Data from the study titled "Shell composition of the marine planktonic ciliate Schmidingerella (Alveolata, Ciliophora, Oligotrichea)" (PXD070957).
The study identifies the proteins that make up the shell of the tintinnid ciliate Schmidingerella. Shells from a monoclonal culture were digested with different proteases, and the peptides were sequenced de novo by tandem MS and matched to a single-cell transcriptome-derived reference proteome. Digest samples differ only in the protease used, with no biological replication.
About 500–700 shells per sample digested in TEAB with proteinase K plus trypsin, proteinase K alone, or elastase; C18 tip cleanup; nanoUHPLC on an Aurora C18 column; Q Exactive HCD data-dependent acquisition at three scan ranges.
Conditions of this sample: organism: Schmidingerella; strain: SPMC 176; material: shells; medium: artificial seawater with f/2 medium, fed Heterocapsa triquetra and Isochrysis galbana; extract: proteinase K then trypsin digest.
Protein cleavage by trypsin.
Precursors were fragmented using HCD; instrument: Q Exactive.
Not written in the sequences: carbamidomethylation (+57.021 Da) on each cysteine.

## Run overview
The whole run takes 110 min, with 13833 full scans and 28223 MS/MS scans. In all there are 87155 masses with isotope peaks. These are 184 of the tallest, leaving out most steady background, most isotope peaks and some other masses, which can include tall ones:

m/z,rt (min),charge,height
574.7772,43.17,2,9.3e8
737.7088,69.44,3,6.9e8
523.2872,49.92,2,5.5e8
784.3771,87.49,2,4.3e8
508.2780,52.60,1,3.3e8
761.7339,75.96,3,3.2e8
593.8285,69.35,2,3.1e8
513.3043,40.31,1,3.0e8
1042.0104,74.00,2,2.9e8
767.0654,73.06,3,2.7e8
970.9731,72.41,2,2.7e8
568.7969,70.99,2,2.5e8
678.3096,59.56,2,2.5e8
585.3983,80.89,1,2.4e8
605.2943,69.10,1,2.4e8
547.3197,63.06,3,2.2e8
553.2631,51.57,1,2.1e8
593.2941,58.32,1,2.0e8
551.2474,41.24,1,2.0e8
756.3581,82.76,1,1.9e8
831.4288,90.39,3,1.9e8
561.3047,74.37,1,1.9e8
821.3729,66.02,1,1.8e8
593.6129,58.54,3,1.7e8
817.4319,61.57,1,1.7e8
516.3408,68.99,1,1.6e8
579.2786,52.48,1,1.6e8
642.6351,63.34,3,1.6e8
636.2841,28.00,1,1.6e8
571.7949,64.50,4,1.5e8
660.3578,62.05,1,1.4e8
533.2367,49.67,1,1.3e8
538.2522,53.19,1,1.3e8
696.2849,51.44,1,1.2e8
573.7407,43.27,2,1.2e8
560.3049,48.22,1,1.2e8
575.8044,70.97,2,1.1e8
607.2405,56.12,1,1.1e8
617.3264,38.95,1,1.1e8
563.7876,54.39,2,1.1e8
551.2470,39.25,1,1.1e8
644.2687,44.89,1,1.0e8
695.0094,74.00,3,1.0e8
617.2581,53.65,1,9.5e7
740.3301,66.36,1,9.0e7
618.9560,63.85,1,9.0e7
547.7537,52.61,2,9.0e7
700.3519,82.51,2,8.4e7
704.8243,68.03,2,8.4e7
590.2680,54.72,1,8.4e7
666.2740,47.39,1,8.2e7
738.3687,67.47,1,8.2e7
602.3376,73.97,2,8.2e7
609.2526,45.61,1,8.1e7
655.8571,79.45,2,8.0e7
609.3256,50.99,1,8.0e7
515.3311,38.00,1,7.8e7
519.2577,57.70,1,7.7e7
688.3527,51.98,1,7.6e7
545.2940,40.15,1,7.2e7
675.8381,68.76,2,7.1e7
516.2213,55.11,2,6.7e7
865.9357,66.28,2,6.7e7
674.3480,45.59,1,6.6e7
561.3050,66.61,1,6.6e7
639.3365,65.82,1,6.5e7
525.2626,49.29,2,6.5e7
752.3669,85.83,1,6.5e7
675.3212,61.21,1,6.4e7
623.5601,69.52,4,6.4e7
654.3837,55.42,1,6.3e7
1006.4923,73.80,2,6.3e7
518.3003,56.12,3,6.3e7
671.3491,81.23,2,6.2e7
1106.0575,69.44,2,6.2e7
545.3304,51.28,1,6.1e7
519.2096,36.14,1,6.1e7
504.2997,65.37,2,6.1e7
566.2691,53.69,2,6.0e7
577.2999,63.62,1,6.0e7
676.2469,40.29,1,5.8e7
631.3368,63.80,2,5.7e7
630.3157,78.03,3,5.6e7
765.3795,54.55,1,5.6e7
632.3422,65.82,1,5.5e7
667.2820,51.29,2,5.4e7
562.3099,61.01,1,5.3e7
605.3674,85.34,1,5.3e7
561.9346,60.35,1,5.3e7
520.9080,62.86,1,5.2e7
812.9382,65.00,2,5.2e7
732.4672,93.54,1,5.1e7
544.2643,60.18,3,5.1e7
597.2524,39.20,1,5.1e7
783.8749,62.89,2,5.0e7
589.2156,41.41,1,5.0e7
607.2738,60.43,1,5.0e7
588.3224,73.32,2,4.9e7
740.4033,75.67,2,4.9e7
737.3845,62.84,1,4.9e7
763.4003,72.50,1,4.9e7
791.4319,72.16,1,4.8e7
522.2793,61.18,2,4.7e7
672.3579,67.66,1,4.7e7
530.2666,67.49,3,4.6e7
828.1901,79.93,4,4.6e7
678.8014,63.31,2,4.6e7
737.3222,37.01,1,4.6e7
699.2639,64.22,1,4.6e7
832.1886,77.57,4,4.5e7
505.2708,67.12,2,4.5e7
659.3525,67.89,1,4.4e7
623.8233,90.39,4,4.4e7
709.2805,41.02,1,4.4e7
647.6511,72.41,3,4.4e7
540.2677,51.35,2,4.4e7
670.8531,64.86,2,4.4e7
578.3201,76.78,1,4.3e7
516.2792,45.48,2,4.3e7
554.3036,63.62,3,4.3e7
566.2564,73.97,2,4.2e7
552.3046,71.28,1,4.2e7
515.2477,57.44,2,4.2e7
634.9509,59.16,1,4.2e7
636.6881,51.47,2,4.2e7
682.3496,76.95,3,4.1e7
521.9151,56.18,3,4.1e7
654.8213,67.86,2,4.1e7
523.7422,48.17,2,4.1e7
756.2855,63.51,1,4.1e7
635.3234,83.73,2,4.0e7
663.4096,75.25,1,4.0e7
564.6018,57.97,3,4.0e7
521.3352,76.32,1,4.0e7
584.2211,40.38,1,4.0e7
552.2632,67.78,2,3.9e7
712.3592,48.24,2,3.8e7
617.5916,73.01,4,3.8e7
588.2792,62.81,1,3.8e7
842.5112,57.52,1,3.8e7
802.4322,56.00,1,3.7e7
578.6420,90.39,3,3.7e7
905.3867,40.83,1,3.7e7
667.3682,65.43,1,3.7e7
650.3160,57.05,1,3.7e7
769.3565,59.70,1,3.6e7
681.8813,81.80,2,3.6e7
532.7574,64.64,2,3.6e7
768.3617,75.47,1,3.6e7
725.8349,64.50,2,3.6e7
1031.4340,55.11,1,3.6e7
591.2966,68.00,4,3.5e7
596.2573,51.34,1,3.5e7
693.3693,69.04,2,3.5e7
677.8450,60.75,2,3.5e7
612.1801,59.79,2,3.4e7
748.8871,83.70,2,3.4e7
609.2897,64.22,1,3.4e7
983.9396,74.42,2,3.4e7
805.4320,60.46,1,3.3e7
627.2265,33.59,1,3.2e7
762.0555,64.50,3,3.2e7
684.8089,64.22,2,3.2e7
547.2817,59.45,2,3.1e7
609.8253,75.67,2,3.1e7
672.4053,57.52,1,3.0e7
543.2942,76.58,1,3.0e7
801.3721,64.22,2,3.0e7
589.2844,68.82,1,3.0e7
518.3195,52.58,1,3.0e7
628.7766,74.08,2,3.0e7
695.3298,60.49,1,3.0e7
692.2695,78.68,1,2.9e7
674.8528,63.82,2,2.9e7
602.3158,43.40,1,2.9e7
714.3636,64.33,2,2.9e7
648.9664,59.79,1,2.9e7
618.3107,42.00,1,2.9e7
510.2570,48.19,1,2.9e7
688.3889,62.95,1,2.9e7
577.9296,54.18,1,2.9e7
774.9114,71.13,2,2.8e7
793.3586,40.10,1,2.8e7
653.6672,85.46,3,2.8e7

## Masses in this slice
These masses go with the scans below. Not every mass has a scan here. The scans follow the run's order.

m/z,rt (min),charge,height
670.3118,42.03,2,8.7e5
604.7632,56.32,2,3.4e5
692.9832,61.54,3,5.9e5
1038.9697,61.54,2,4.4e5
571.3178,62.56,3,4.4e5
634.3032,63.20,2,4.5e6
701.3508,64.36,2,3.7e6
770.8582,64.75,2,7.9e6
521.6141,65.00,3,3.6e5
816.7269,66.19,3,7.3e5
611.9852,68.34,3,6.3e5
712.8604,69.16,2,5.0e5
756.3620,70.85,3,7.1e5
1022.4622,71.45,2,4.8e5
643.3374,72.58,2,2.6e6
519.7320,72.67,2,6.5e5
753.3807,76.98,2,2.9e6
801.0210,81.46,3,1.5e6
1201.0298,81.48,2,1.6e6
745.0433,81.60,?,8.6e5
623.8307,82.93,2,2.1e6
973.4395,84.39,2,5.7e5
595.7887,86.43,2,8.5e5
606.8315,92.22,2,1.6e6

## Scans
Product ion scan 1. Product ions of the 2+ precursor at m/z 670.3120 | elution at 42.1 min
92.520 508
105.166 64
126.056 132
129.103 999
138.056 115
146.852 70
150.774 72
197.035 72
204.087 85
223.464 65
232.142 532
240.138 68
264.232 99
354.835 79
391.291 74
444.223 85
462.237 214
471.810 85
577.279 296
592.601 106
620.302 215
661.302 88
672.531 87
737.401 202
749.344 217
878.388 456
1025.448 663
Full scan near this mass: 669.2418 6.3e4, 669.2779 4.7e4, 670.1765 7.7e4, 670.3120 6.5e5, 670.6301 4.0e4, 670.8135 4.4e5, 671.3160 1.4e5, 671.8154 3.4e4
Leading candidate: GEKFEETTADGR
Confidence: 0.99
Peaks accounted for: y9 at 1025.448 | y2 at 232.142 | y8 at 878.388 | y10^2 at 577.279 | y7 at 749.344 | y6 at 620.302 | b4 at 462.237 | precursor-H2O^2 at 661.302 | b4-H2O at 444.223

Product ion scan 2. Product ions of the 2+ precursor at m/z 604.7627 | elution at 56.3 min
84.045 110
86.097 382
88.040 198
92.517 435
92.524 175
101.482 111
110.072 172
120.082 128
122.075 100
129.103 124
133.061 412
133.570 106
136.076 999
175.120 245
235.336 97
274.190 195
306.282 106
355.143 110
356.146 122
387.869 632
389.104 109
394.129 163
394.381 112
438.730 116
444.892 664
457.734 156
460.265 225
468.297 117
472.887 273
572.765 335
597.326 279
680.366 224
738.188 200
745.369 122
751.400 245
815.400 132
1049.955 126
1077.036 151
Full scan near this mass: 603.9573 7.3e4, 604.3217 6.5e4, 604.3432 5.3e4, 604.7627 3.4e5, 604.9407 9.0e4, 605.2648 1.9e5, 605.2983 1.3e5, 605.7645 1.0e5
Leading candidate: DDYAM(+15.99)HWVR
Confidence: 0.99
Peaks accounted for: immonium Y at 136.076 | precursor-CH4SO^2 at 572.765 | y4 at 597.326 | y6-CH4SO at 751.400 | y1 at 175.120 | y3 at 460.265 | y5-CH4SO at 680.366 | a1 at 88.040 | y2 at 274.190 | immonium H at 110.072 | b3 at 394.129 | y6 at 815.400

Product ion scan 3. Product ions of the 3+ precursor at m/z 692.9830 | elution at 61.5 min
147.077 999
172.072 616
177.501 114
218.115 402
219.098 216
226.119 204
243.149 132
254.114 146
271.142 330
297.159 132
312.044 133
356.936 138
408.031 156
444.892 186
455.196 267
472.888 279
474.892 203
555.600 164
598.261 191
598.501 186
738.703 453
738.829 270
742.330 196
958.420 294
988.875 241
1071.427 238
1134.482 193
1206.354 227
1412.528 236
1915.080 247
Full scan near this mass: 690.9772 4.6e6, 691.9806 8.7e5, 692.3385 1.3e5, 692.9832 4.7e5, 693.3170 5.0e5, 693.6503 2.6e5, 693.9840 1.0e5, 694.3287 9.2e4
Leading candidate: GNVAGDSKNDPPMEAAGFTAQ
Confidence: 0.90
Peaks accounted for: y1 at 147.077 | b2 at 172.072 | y2 at 218.115 | b3 at 271.142 | b10 at 958.420 | PPME internal at 455.196 | b15^2 at 742.330 | b3-NH3 at 254.114 | a3 at 243.149

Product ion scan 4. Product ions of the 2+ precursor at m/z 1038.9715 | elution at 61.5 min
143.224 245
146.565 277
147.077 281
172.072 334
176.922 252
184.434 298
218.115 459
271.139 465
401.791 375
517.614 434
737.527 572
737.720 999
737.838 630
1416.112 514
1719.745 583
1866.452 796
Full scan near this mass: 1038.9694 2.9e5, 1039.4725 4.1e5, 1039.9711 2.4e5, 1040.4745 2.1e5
The same neutral mass as scan 3, at another charge and at about the same time. The peaks in common include scan 3's b2, b3, y1 and y2.
Leading candidate: GNVAGDSKNDPPMEAAGFTAQ
Confidence: 0.60
Peaks accounted for: b3 at 271.139 | y2 at 218.115 | b2 at 172.072 | y1 at 147.077

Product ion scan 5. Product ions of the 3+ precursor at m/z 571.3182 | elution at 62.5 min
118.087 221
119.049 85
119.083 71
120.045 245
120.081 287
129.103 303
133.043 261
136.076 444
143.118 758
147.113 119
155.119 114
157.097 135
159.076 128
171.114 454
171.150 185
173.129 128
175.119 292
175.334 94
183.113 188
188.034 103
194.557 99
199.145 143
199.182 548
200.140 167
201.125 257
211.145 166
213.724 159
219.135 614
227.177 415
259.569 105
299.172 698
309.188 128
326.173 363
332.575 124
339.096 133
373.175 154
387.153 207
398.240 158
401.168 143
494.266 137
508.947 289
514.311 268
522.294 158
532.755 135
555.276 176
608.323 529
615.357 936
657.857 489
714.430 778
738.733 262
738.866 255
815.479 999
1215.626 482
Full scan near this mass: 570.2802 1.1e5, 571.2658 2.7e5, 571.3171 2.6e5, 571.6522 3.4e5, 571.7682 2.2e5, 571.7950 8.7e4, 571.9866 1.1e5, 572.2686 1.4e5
Leading candidate: GIQVVGDDLTVTNPKR
Confidence: 0.99
Peaks accounted for: y7 at 815.479 | y5 at 615.357 | y6 at 714.430 | a2 at 143.118 | b3 at 299.172 | y11^2 at 608.323 | y12^2 at 657.857 | y11 at 1215.626 | b2 at 171.114 | VG-CO internal at 129.103 | y1 at 175.119 | y4 at 514.311 | TV internal at 201.125 | VGDD internal at 387.153 | TV-H2O internal at 183.113 | VV-CO internal at 171.150 | b4 at 398.240 | y9^2 at 522.294 | VV internal at 199.145 | GDDL internal at 401.168 | VG internal at 157.097 | TV-CO internal at 173.129

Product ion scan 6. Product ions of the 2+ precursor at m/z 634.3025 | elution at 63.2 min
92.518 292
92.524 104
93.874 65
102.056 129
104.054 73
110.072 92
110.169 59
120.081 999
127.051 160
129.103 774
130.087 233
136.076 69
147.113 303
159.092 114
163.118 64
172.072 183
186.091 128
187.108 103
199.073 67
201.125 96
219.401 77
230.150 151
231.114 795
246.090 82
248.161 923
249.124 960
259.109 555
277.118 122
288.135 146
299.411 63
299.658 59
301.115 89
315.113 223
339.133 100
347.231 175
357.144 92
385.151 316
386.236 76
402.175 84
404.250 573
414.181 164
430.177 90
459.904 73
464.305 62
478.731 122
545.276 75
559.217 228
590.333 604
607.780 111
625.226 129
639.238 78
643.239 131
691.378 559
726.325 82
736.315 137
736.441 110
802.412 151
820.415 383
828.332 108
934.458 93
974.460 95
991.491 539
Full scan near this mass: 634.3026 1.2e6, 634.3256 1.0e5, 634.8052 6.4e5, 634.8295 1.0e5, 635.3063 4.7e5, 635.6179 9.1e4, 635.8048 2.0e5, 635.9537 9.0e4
Leading candidate: EFGNETWGVTK
Confidence: 0.99
Peaks accounted for: immonium F at 120.081 | a2 at 249.124 | y2 at 248.161 | y1-H2O at 129.103 | y5 at 590.333 | y4 at 404.250 | y6 at 691.378 | b2-H2O at 259.109 | y9 at 991.491 | y7 at 820.415 | y1 at 147.113 | y1-NH3 at 130.087 | b5-H2O at 559.217 | GN internal at 172.072 | y3 at 347.231 | y7-H2O at 802.412 | y2-H2O at 230.150 | TW internal at 288.135 | a1 at 102.056 | b2 at 277.118 | immonium W at 159.092 | VT internal at 201.125 | y9-NH3 at 974.460 | y8 at 934.458 | b4-H2O at 430.177 | GNE internal at 301.115 | y4-H2O at 386.236

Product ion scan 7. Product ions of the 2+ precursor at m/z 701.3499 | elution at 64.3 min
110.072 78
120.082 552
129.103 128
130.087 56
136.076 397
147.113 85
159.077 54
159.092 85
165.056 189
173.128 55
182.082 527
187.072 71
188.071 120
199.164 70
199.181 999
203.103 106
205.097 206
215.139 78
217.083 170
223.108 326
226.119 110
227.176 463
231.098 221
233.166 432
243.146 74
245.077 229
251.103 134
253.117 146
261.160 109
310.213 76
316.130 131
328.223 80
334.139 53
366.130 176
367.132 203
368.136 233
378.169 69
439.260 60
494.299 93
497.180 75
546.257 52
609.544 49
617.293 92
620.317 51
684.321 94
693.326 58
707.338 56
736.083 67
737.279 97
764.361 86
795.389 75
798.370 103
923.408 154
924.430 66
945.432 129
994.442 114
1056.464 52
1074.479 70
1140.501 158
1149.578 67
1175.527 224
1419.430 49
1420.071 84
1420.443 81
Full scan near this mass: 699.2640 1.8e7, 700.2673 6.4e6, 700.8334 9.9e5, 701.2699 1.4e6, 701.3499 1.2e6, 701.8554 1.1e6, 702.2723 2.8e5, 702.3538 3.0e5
Leading candidate: LLTEFNKSTDAY
Confidence: 0.99
Peaks accounted for: a2 at 199.181 | immonium F at 120.082 | y1 at 182.082 | b2 at 227.176 | immonium Y at 136.076 | y10 at 1175.527 | TE internal at 231.098 | TD internal at 217.083 | y2 at 253.117 | y8 at 945.432 | TE-CO internal at 203.103 | y7 at 798.370 | y6 at 684.321 | b3 at 328.223 | LT internal at 215.139 | b3-H2O at 310.213 | NK internal at 243.146 | DA internal at 187.072 | y9 at 1074.479 | TEF internal at 378.169 | b10 at 1149.578 | b4-H2O at 439.260 | DA-CO internal at 159.077 | y9-H2O at 1056.464

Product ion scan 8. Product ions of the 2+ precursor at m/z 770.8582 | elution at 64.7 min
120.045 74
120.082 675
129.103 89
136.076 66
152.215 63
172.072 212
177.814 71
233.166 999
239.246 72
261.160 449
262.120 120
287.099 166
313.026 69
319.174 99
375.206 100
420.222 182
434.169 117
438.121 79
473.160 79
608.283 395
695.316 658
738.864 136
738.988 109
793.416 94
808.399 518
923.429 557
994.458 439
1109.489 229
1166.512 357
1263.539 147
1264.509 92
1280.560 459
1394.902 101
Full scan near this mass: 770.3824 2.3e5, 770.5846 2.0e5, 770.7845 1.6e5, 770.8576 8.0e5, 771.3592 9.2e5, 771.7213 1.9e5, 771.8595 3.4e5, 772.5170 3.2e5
Leading candidate: IFNGDADLSGMTGSR
Confidence: 0.99
Peaks accounted for: a2 at 233.166 | immonium F at 120.082 | y7 at 695.316 | y9 at 923.429 | y8 at 808.399 | y13 at 1280.560 | b2 at 261.160 | y10 at 994.458 | y6 at 608.283 | y12 at 1166.512 | y11 at 1109.489 | NG internal at 172.072 | y4 at 420.222 | NGD internal at 287.099 | y13-NH3 at 1263.539 | FN internal at 262.120 | FNGD internal at 434.169 | b3 at 375.206 | y3 at 319.174

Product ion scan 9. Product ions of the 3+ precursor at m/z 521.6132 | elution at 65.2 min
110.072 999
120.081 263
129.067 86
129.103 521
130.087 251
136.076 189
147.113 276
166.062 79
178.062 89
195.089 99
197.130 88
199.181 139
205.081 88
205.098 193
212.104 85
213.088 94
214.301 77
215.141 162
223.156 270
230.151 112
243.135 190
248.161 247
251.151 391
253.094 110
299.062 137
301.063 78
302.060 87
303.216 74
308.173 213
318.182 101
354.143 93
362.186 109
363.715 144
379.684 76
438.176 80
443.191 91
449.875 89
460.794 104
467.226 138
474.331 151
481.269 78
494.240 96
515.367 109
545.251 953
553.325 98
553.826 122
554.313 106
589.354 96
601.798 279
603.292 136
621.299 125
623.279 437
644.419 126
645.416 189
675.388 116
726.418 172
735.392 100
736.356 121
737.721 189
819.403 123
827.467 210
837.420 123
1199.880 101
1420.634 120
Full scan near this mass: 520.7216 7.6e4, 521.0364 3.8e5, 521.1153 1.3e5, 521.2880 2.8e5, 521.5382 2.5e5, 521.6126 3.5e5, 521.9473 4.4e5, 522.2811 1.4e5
Leading candidate: HLENELTHDIITK
Confidence: 0.99
Peaks accounted for: immonium H at 110.072 | b9^2 at 545.251 | y1-H2O at 129.103 | b5 at 623.279 | b2 at 251.151 | b10^2 at 601.798 | y1 at 147.113 | a2 at 223.156 | y1-NH3 at 130.087 | y2 at 248.161 | y7 at 827.467 | LE internal at 243.135 | y6 at 726.418 | LT internal at 215.141 | y4 at 474.331 | y6^2 at 363.715 | LTHD internal at 467.226 | b7-H2O at 819.403 | b7 at 837.420 | b6 at 736.356 | y2-H2O at 230.151 | HD internal at 253.094 | b3-H2O at 362.186 | b4 at 494.240 | y5 at 589.354 | THD internal at 354.143 | LT-H2O internal at 197.130

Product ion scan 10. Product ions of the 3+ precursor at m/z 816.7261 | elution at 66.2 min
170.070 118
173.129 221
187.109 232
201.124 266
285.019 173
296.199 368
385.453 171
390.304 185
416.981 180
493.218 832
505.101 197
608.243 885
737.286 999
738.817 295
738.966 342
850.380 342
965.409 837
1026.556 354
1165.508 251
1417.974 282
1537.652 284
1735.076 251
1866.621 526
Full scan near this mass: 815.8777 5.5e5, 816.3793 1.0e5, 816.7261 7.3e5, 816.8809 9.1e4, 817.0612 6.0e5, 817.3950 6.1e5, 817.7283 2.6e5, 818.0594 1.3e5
Leading candidate: LSIEGPSKVDINTEDLEDGTCR
Confidence: 0.90
Peaks accounted for: y6 at 737.286 | y5 at 608.243 | y8 at 965.409 | y4 at 493.218 | b3-H2O at 296.199 | b10 at 1026.556 | y7 at 850.380 | y13 at 1537.652 | b2 at 201.124 | a2 at 173.129

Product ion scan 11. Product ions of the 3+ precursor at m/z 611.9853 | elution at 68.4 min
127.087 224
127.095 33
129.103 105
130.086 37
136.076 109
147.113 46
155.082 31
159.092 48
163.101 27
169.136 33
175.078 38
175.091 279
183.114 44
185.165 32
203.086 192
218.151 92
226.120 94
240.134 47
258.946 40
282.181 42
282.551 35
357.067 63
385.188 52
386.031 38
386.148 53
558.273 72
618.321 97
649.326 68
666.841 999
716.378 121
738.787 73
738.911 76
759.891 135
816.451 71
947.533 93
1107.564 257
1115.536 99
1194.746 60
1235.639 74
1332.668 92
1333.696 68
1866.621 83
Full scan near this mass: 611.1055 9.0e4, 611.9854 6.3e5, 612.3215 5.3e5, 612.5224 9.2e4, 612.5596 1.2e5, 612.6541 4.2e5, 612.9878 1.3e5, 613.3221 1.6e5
Leading candidate: AMLSVPQCFVRPTEAK
Confidence: 0.99
Peaks accounted for: y11^2 at 666.841 | a2 at 175.091 | y9 at 1107.564 | b2 at 203.086 | y13^2 at 759.891 | y12^2 at 716.378 | y1-H2O at 129.103 | b10-H2O at 1115.536 | y10^2 at 618.321 | PQ internal at 226.120 | y8 at 947.533 | y11 at 1332.668 | y2 at 218.151 | PQC internal at 386.148 | b4-H2O at 385.188 | y1 at 147.113 | y1-NH3 at 130.086

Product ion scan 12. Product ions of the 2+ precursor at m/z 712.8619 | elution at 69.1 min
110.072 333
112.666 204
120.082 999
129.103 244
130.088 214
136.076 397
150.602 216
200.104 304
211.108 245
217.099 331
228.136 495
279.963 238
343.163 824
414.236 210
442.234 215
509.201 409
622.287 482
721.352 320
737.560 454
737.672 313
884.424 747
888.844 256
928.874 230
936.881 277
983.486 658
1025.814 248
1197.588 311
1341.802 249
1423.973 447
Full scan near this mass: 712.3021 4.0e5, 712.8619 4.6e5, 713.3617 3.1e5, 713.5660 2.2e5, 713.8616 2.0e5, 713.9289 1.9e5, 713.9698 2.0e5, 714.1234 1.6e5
Leading candidate: INDVVYVIDSCK
Confidence: 0.99
Peaks accounted for: b3 at 343.163 | y7 at 884.424 | y8 at 983.486 | b2 at 228.136 | y5 at 622.287 | y4 at 509.201 | immonium Y at 136.076 | y6 at 721.352 | y10 at 1197.588 | b2-NH3 at 211.108 | y1-H2O at 129.103 | b4 at 442.234 | y1-NH3 at 130.088 | a4 at 414.236

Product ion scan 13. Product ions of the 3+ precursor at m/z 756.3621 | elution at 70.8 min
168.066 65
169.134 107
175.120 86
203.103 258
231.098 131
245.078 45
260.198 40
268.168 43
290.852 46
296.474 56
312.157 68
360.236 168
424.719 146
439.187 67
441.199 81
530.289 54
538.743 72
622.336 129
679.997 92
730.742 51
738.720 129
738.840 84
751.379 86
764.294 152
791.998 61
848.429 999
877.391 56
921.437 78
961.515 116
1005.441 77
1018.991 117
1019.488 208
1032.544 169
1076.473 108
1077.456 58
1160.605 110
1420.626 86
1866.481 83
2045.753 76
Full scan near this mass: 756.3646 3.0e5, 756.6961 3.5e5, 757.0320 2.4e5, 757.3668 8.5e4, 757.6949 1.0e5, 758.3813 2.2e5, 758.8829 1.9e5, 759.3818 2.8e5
Leading candidate: TEPVDEYCIQALPEFDGKR
Confidence: 0.99
Peaks accounted for: y7 at 848.429 | a2 at 203.103 | y17^2 13C at 1019.488 | y9 at 1032.544 | y3 at 360.236 | PVDEYC internal at 764.294 | y7^2 at 424.719 | b2 at 231.098 | y5 at 622.336 | y17^2 at 1018.991 | y8 at 961.515 | y10 at 1160.605 | y1 at 175.120 | y6 at 751.379 | EPVD internal at 441.199 | PVD internal at 312.157 | DE internal at 245.078

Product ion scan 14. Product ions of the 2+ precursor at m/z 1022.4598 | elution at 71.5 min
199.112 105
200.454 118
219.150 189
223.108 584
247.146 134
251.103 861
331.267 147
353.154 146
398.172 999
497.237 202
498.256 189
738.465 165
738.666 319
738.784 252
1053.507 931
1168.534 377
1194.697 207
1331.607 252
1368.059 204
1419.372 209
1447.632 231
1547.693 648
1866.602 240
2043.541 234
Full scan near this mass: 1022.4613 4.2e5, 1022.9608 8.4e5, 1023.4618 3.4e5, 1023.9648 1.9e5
Leading candidate: SYFVTDYDPTIEDSYTK
Confidence: 0.90
Peaks accounted for: b3 at 398.172 | y9 at 1053.507 | b2 at 251.103 | y13 at 1547.693 | a2 at 223.108 | y10 at 1168.534 | y11 at 1331.607 | b4 at 497.237 | y4 at 498.256 | FV-CO internal at 219.150 | FV internal at 247.146

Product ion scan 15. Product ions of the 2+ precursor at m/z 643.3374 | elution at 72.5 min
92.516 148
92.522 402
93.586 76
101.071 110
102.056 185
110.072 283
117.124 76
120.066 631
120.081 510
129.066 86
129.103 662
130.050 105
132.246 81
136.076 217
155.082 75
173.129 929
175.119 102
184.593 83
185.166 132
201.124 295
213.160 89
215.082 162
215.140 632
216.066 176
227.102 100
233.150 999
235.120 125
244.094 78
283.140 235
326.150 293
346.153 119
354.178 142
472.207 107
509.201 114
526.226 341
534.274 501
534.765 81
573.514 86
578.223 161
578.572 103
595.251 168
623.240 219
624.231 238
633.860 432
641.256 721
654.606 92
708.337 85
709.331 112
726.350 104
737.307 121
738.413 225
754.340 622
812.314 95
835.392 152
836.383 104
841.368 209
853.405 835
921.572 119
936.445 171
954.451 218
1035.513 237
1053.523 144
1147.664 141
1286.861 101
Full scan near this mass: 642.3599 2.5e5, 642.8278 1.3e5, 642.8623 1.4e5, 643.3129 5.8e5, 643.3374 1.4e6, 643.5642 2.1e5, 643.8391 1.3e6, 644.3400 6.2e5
Leading candidate: SLPGQNEDLVLT
Confidence: 0.99
Peaks accounted for: y2 at 233.150 | a2 at 173.129 | PGQNED internal at 641.256 | y2-H2O at 215.140 | y1 at 120.066 | PGQNE internal at 526.226 | b2 at 201.124 | b10-H2O at 1035.513 | PGQ internal at 283.140 | b9 at 954.451 | b8 at 841.368 | y1-H2O at 102.056 | b9-H2O at 936.445 | b10 at 1053.523 | immonium Q at 101.071 | NEDL internal at 472.207 | b7 at 726.350 | b7-H2O at 708.337

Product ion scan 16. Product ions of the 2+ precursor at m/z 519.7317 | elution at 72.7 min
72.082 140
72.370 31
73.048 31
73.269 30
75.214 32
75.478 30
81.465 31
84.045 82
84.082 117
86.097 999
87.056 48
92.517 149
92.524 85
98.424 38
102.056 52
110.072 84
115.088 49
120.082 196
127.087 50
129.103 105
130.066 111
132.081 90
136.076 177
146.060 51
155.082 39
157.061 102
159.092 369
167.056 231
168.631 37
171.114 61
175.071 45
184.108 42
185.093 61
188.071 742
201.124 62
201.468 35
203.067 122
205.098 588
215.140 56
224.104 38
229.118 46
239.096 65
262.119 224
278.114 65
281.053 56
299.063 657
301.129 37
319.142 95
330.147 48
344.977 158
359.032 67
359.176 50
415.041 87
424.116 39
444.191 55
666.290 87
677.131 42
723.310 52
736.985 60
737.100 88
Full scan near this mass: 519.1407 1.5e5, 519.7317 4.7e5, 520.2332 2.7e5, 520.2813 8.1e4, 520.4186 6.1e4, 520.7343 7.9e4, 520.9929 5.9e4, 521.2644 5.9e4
Leading candidate: SDLGPSYGGW
Confidence: 0.99
Peaks accounted for: immonium L/I at 86.097 | y1 at 205.098 | immonium W at 159.092 | y2 at 262.119 | immonium Y at 136.076 | b2 at 203.067 | y3 at 319.142 | y6 at 666.290 | YGG internal at 278.114 | y7 at 723.310 | a2 at 175.071 | y3-H2O at 301.129

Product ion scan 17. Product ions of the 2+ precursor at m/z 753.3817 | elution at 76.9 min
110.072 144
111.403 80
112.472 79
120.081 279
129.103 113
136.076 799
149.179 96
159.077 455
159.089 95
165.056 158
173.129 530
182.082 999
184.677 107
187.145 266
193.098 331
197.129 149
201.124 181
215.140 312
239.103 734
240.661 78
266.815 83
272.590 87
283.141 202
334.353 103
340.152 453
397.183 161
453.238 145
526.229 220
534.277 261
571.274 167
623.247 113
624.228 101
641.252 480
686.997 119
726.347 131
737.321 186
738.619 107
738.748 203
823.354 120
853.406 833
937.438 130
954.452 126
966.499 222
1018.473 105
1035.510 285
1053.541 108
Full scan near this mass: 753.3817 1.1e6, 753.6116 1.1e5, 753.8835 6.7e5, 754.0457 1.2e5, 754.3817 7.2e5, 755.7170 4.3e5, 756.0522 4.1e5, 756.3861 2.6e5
Against scan 15, the neutral mass is about 220.09 Da heavier. The peaks in common include scan 15's b2, b7, b9 and b10. Moved by the same mass: that scan's y1 to 340.152 (y3 here), y2 to 453.238 (y4 here).
Leading candidate: SLPGQNEDLVLTGY
Confidence: 0.99
Peaks accounted for: y1 at 182.082 | immonium Y at 136.076 | y2 at 239.103 | a2 at 173.129 | PGQNED internal at 641.252 | TG internal at 159.077 | y3 at 340.152 | LT internal at 215.140 | b10-H2O at 1035.510 | LT-CO internal at 187.145 | PGQNE internal at 526.229 | PGQ internal at 283.141 | b2 at 201.124 | PGQN internal at 397.183 | LT-H2O internal at 197.129 | y4 at 453.238 | b7 at 726.347 | b9-NH3 at 937.438 | b9 at 954.452 | b8-H2O at 823.354 | b10 at 1053.541

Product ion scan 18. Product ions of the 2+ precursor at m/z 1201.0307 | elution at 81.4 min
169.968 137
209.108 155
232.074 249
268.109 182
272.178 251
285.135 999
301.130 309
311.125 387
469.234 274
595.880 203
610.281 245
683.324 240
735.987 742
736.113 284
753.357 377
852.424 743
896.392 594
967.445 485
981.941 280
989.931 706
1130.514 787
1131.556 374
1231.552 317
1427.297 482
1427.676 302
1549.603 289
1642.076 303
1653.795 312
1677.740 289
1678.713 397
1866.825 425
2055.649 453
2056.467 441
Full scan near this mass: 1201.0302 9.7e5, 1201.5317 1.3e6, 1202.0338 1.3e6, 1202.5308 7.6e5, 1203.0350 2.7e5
Leading candidate: FHPEELVDYTSCAQNWIYE
Confidence: 0.99
Peaks accounted for: b2 at 285.135 | b9 at 1130.514 | b7 at 852.424 | b15^2 at 896.392 | b8 at 967.445 | y2 at 311.125 | b6 at 753.357 | b10 at 1231.552 | NW internal at 301.130 | b14 at 1677.740 | y12 at 1549.603 | CA internal at 232.074 | y4 at 610.281 | PEELVD internal at 683.324

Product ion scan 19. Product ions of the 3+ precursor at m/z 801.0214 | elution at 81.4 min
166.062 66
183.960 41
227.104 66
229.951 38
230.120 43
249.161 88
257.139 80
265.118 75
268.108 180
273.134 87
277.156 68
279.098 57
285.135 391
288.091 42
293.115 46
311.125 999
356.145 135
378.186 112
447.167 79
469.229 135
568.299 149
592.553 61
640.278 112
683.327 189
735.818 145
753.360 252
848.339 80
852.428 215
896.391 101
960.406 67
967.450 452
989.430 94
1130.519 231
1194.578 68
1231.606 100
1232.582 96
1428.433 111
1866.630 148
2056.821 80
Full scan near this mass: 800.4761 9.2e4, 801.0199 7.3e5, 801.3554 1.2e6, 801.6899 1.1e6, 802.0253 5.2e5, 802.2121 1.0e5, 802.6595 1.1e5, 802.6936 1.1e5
Same neutral mass as scan 18, in a different charge state and at about the same time. Recurring here: scan 18's b2, b6, b7, b8, b9, b15^2 and y2.
Leading candidate: FHPEELVDYTSCAQNWIYE
Confidence: 0.99
Peaks accounted for: y2 at 311.125 | b8 at 967.450 | b2 at 285.135 | b6 at 753.360 | b9 at 1130.519 | b7 at 852.428 | PEELVD internal at 683.327 | PEELV internal at 568.299 | PEEL internal at 469.229 | PEE internal at 356.145 | b5 at 640.278 | b15^2 at 896.391 | b16^2 at 989.430 | IY-CO internal at 249.161 | a2 at 257.139 | SCAQ internal at 447.167 | YT internal at 265.118 | IY internal at 277.156 | PE internal at 227.104 | DY internal at 279.098 | y2-H2O at 293.115

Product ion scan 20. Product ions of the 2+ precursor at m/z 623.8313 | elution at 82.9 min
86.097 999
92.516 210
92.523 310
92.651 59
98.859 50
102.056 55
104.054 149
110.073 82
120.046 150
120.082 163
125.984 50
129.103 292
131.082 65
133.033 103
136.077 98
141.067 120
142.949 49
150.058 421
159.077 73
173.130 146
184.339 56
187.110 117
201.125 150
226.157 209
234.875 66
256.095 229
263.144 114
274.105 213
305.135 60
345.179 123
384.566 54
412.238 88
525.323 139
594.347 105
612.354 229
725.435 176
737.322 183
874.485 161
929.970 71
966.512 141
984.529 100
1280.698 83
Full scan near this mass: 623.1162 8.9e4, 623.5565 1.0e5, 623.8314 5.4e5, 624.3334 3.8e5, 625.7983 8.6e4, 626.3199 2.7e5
Leading candidate: GTDVPKWISIM
Confidence: 0.99
Peaks accounted for: immonium L/I at 86.097 | y1 at 150.058 | PKWIS internal at 612.354 | b3-H2O at 256.095 | b3 at 274.105 | PK internal at 226.157 | PKWISI internal at 725.435 | y7 at 874.485 | IS internal at 201.125 | immonium M at 104.054 | IS-CO internal at 173.130 | b9-H2O at 966.512 | PKWI internal at 525.323 | b2-H2O at 141.067 | y2 at 263.144 | b9 at 984.529 | PKW internal at 412.238 | b2 at 159.077 | a2 at 131.082

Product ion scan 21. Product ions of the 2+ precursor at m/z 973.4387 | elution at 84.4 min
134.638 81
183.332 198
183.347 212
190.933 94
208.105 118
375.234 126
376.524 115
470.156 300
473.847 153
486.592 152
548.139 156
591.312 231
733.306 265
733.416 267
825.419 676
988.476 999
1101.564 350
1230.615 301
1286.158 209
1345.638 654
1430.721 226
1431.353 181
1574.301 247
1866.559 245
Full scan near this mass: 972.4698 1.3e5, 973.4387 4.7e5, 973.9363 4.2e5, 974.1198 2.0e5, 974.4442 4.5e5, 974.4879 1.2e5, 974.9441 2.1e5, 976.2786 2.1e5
Leading candidate: EGEDGLDEIYSFSESLR
Confidence: 0.90
Peaks accounted for: y8 at 988.476 | y7 at 825.419 | y11 at 1345.638 | y9 at 1101.564 | y10 at 1230.615 | b5-H2O at 470.156 | y5 at 591.312 | y3 at 375.234

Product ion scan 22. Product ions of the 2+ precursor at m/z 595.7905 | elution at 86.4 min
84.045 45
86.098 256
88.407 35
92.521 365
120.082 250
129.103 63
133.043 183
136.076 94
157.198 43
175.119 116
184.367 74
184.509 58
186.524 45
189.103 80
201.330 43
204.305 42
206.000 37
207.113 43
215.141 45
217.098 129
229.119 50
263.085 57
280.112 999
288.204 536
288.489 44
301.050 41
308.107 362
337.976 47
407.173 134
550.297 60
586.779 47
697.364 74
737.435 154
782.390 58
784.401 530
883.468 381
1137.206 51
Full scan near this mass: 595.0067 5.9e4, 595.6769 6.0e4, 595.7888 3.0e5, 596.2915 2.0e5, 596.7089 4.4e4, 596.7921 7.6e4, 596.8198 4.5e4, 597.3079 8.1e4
Leading candidate: CFVSFFDLR
Confidence: 0.99
Peaks accounted for: a2 at 280.112 | y2 at 288.204 | y6 at 784.401 | y7 at 883.468 | b2 at 308.107 | immonium L/I at 86.098 | immonium F at 120.082 | a1 at 133.043 | b3 at 407.173 | y1 at 175.119 | y5 at 697.364 | y4 at 550.297 | DL internal at 229.119 | precursor-H2O^2 at 586.779

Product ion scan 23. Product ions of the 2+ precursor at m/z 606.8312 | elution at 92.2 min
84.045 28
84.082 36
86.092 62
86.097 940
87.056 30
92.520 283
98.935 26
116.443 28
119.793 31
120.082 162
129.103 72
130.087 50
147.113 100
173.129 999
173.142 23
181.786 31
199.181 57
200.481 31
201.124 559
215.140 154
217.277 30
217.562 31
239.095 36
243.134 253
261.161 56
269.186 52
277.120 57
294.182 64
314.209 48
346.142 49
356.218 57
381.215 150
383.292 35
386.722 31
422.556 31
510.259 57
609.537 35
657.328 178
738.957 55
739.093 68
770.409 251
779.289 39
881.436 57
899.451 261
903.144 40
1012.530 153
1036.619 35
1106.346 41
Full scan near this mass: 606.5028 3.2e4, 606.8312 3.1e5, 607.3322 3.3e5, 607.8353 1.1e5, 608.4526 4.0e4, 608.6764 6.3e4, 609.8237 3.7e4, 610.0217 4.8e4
Leading candidate: SLIELFESFK
Confidence: 0.99
Peaks accounted for: a2 at 173.129 | immonium L/I at 86.097 | b2 at 201.124 | y7 at 899.451 | IE internal at 243.134 | y6 at 770.409 | y5 at 657.328 | immonium F at 120.082 | IE-CO internal at 215.140 | y8 at 1012.530 | y3 at 381.215 | y1 at 147.113 | y1-H2O at 129.103 | y2 at 294.182 | y7-H2O at 881.436 | LIE internal at 356.218 | y4 at 510.259 | FE internal at 277.120 | LF internal at 261.161 | y1-NH3 at 130.087 | b3 at 314.209 | immonium K-NH3 at 84.082 | immonium E-H2O at 84.045

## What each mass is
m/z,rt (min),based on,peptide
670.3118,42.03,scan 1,GEKFEETTADGR
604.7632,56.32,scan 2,DDYAM(+15.99)HWVR
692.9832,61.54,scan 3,GNVAGDSKNDPPMEAAGFTAQ
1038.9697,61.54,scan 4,GNVAGDSKNDPPMEAAGFTAQ (uncertain)
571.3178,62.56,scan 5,GIQVVGDDLTVTNPKR
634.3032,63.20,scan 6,EFGNETWGVTK
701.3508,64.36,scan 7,LLTEFNKSTDAY
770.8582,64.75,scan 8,IFNGDADLSGMTGSR
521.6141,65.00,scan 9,HLENELTHDIITK
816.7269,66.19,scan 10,LSIEGPSKVDINTEDLEDGTCR
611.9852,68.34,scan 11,AMLSVPQCFVRPTEAK
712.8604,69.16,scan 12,INDVVYVIDSCK
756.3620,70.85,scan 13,TEPVDEYCIQALPEFDGKR
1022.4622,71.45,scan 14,SYFVTDYDPTIEDSYTK
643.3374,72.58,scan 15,SLPGQNEDLVLT
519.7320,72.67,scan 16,SDLGPSYGGW
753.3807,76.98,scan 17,SLPGQNEDLVLTGY
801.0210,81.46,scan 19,FHPEELVDYTSCAQNWIYE
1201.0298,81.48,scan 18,FHPEELVDYTSCAQNWIYE
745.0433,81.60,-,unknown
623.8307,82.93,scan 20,GTDVPKWISIM
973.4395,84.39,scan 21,EGEDGLDEIYSFSESLR
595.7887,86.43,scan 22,CFVSFFDLR
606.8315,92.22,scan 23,SLIELFESFK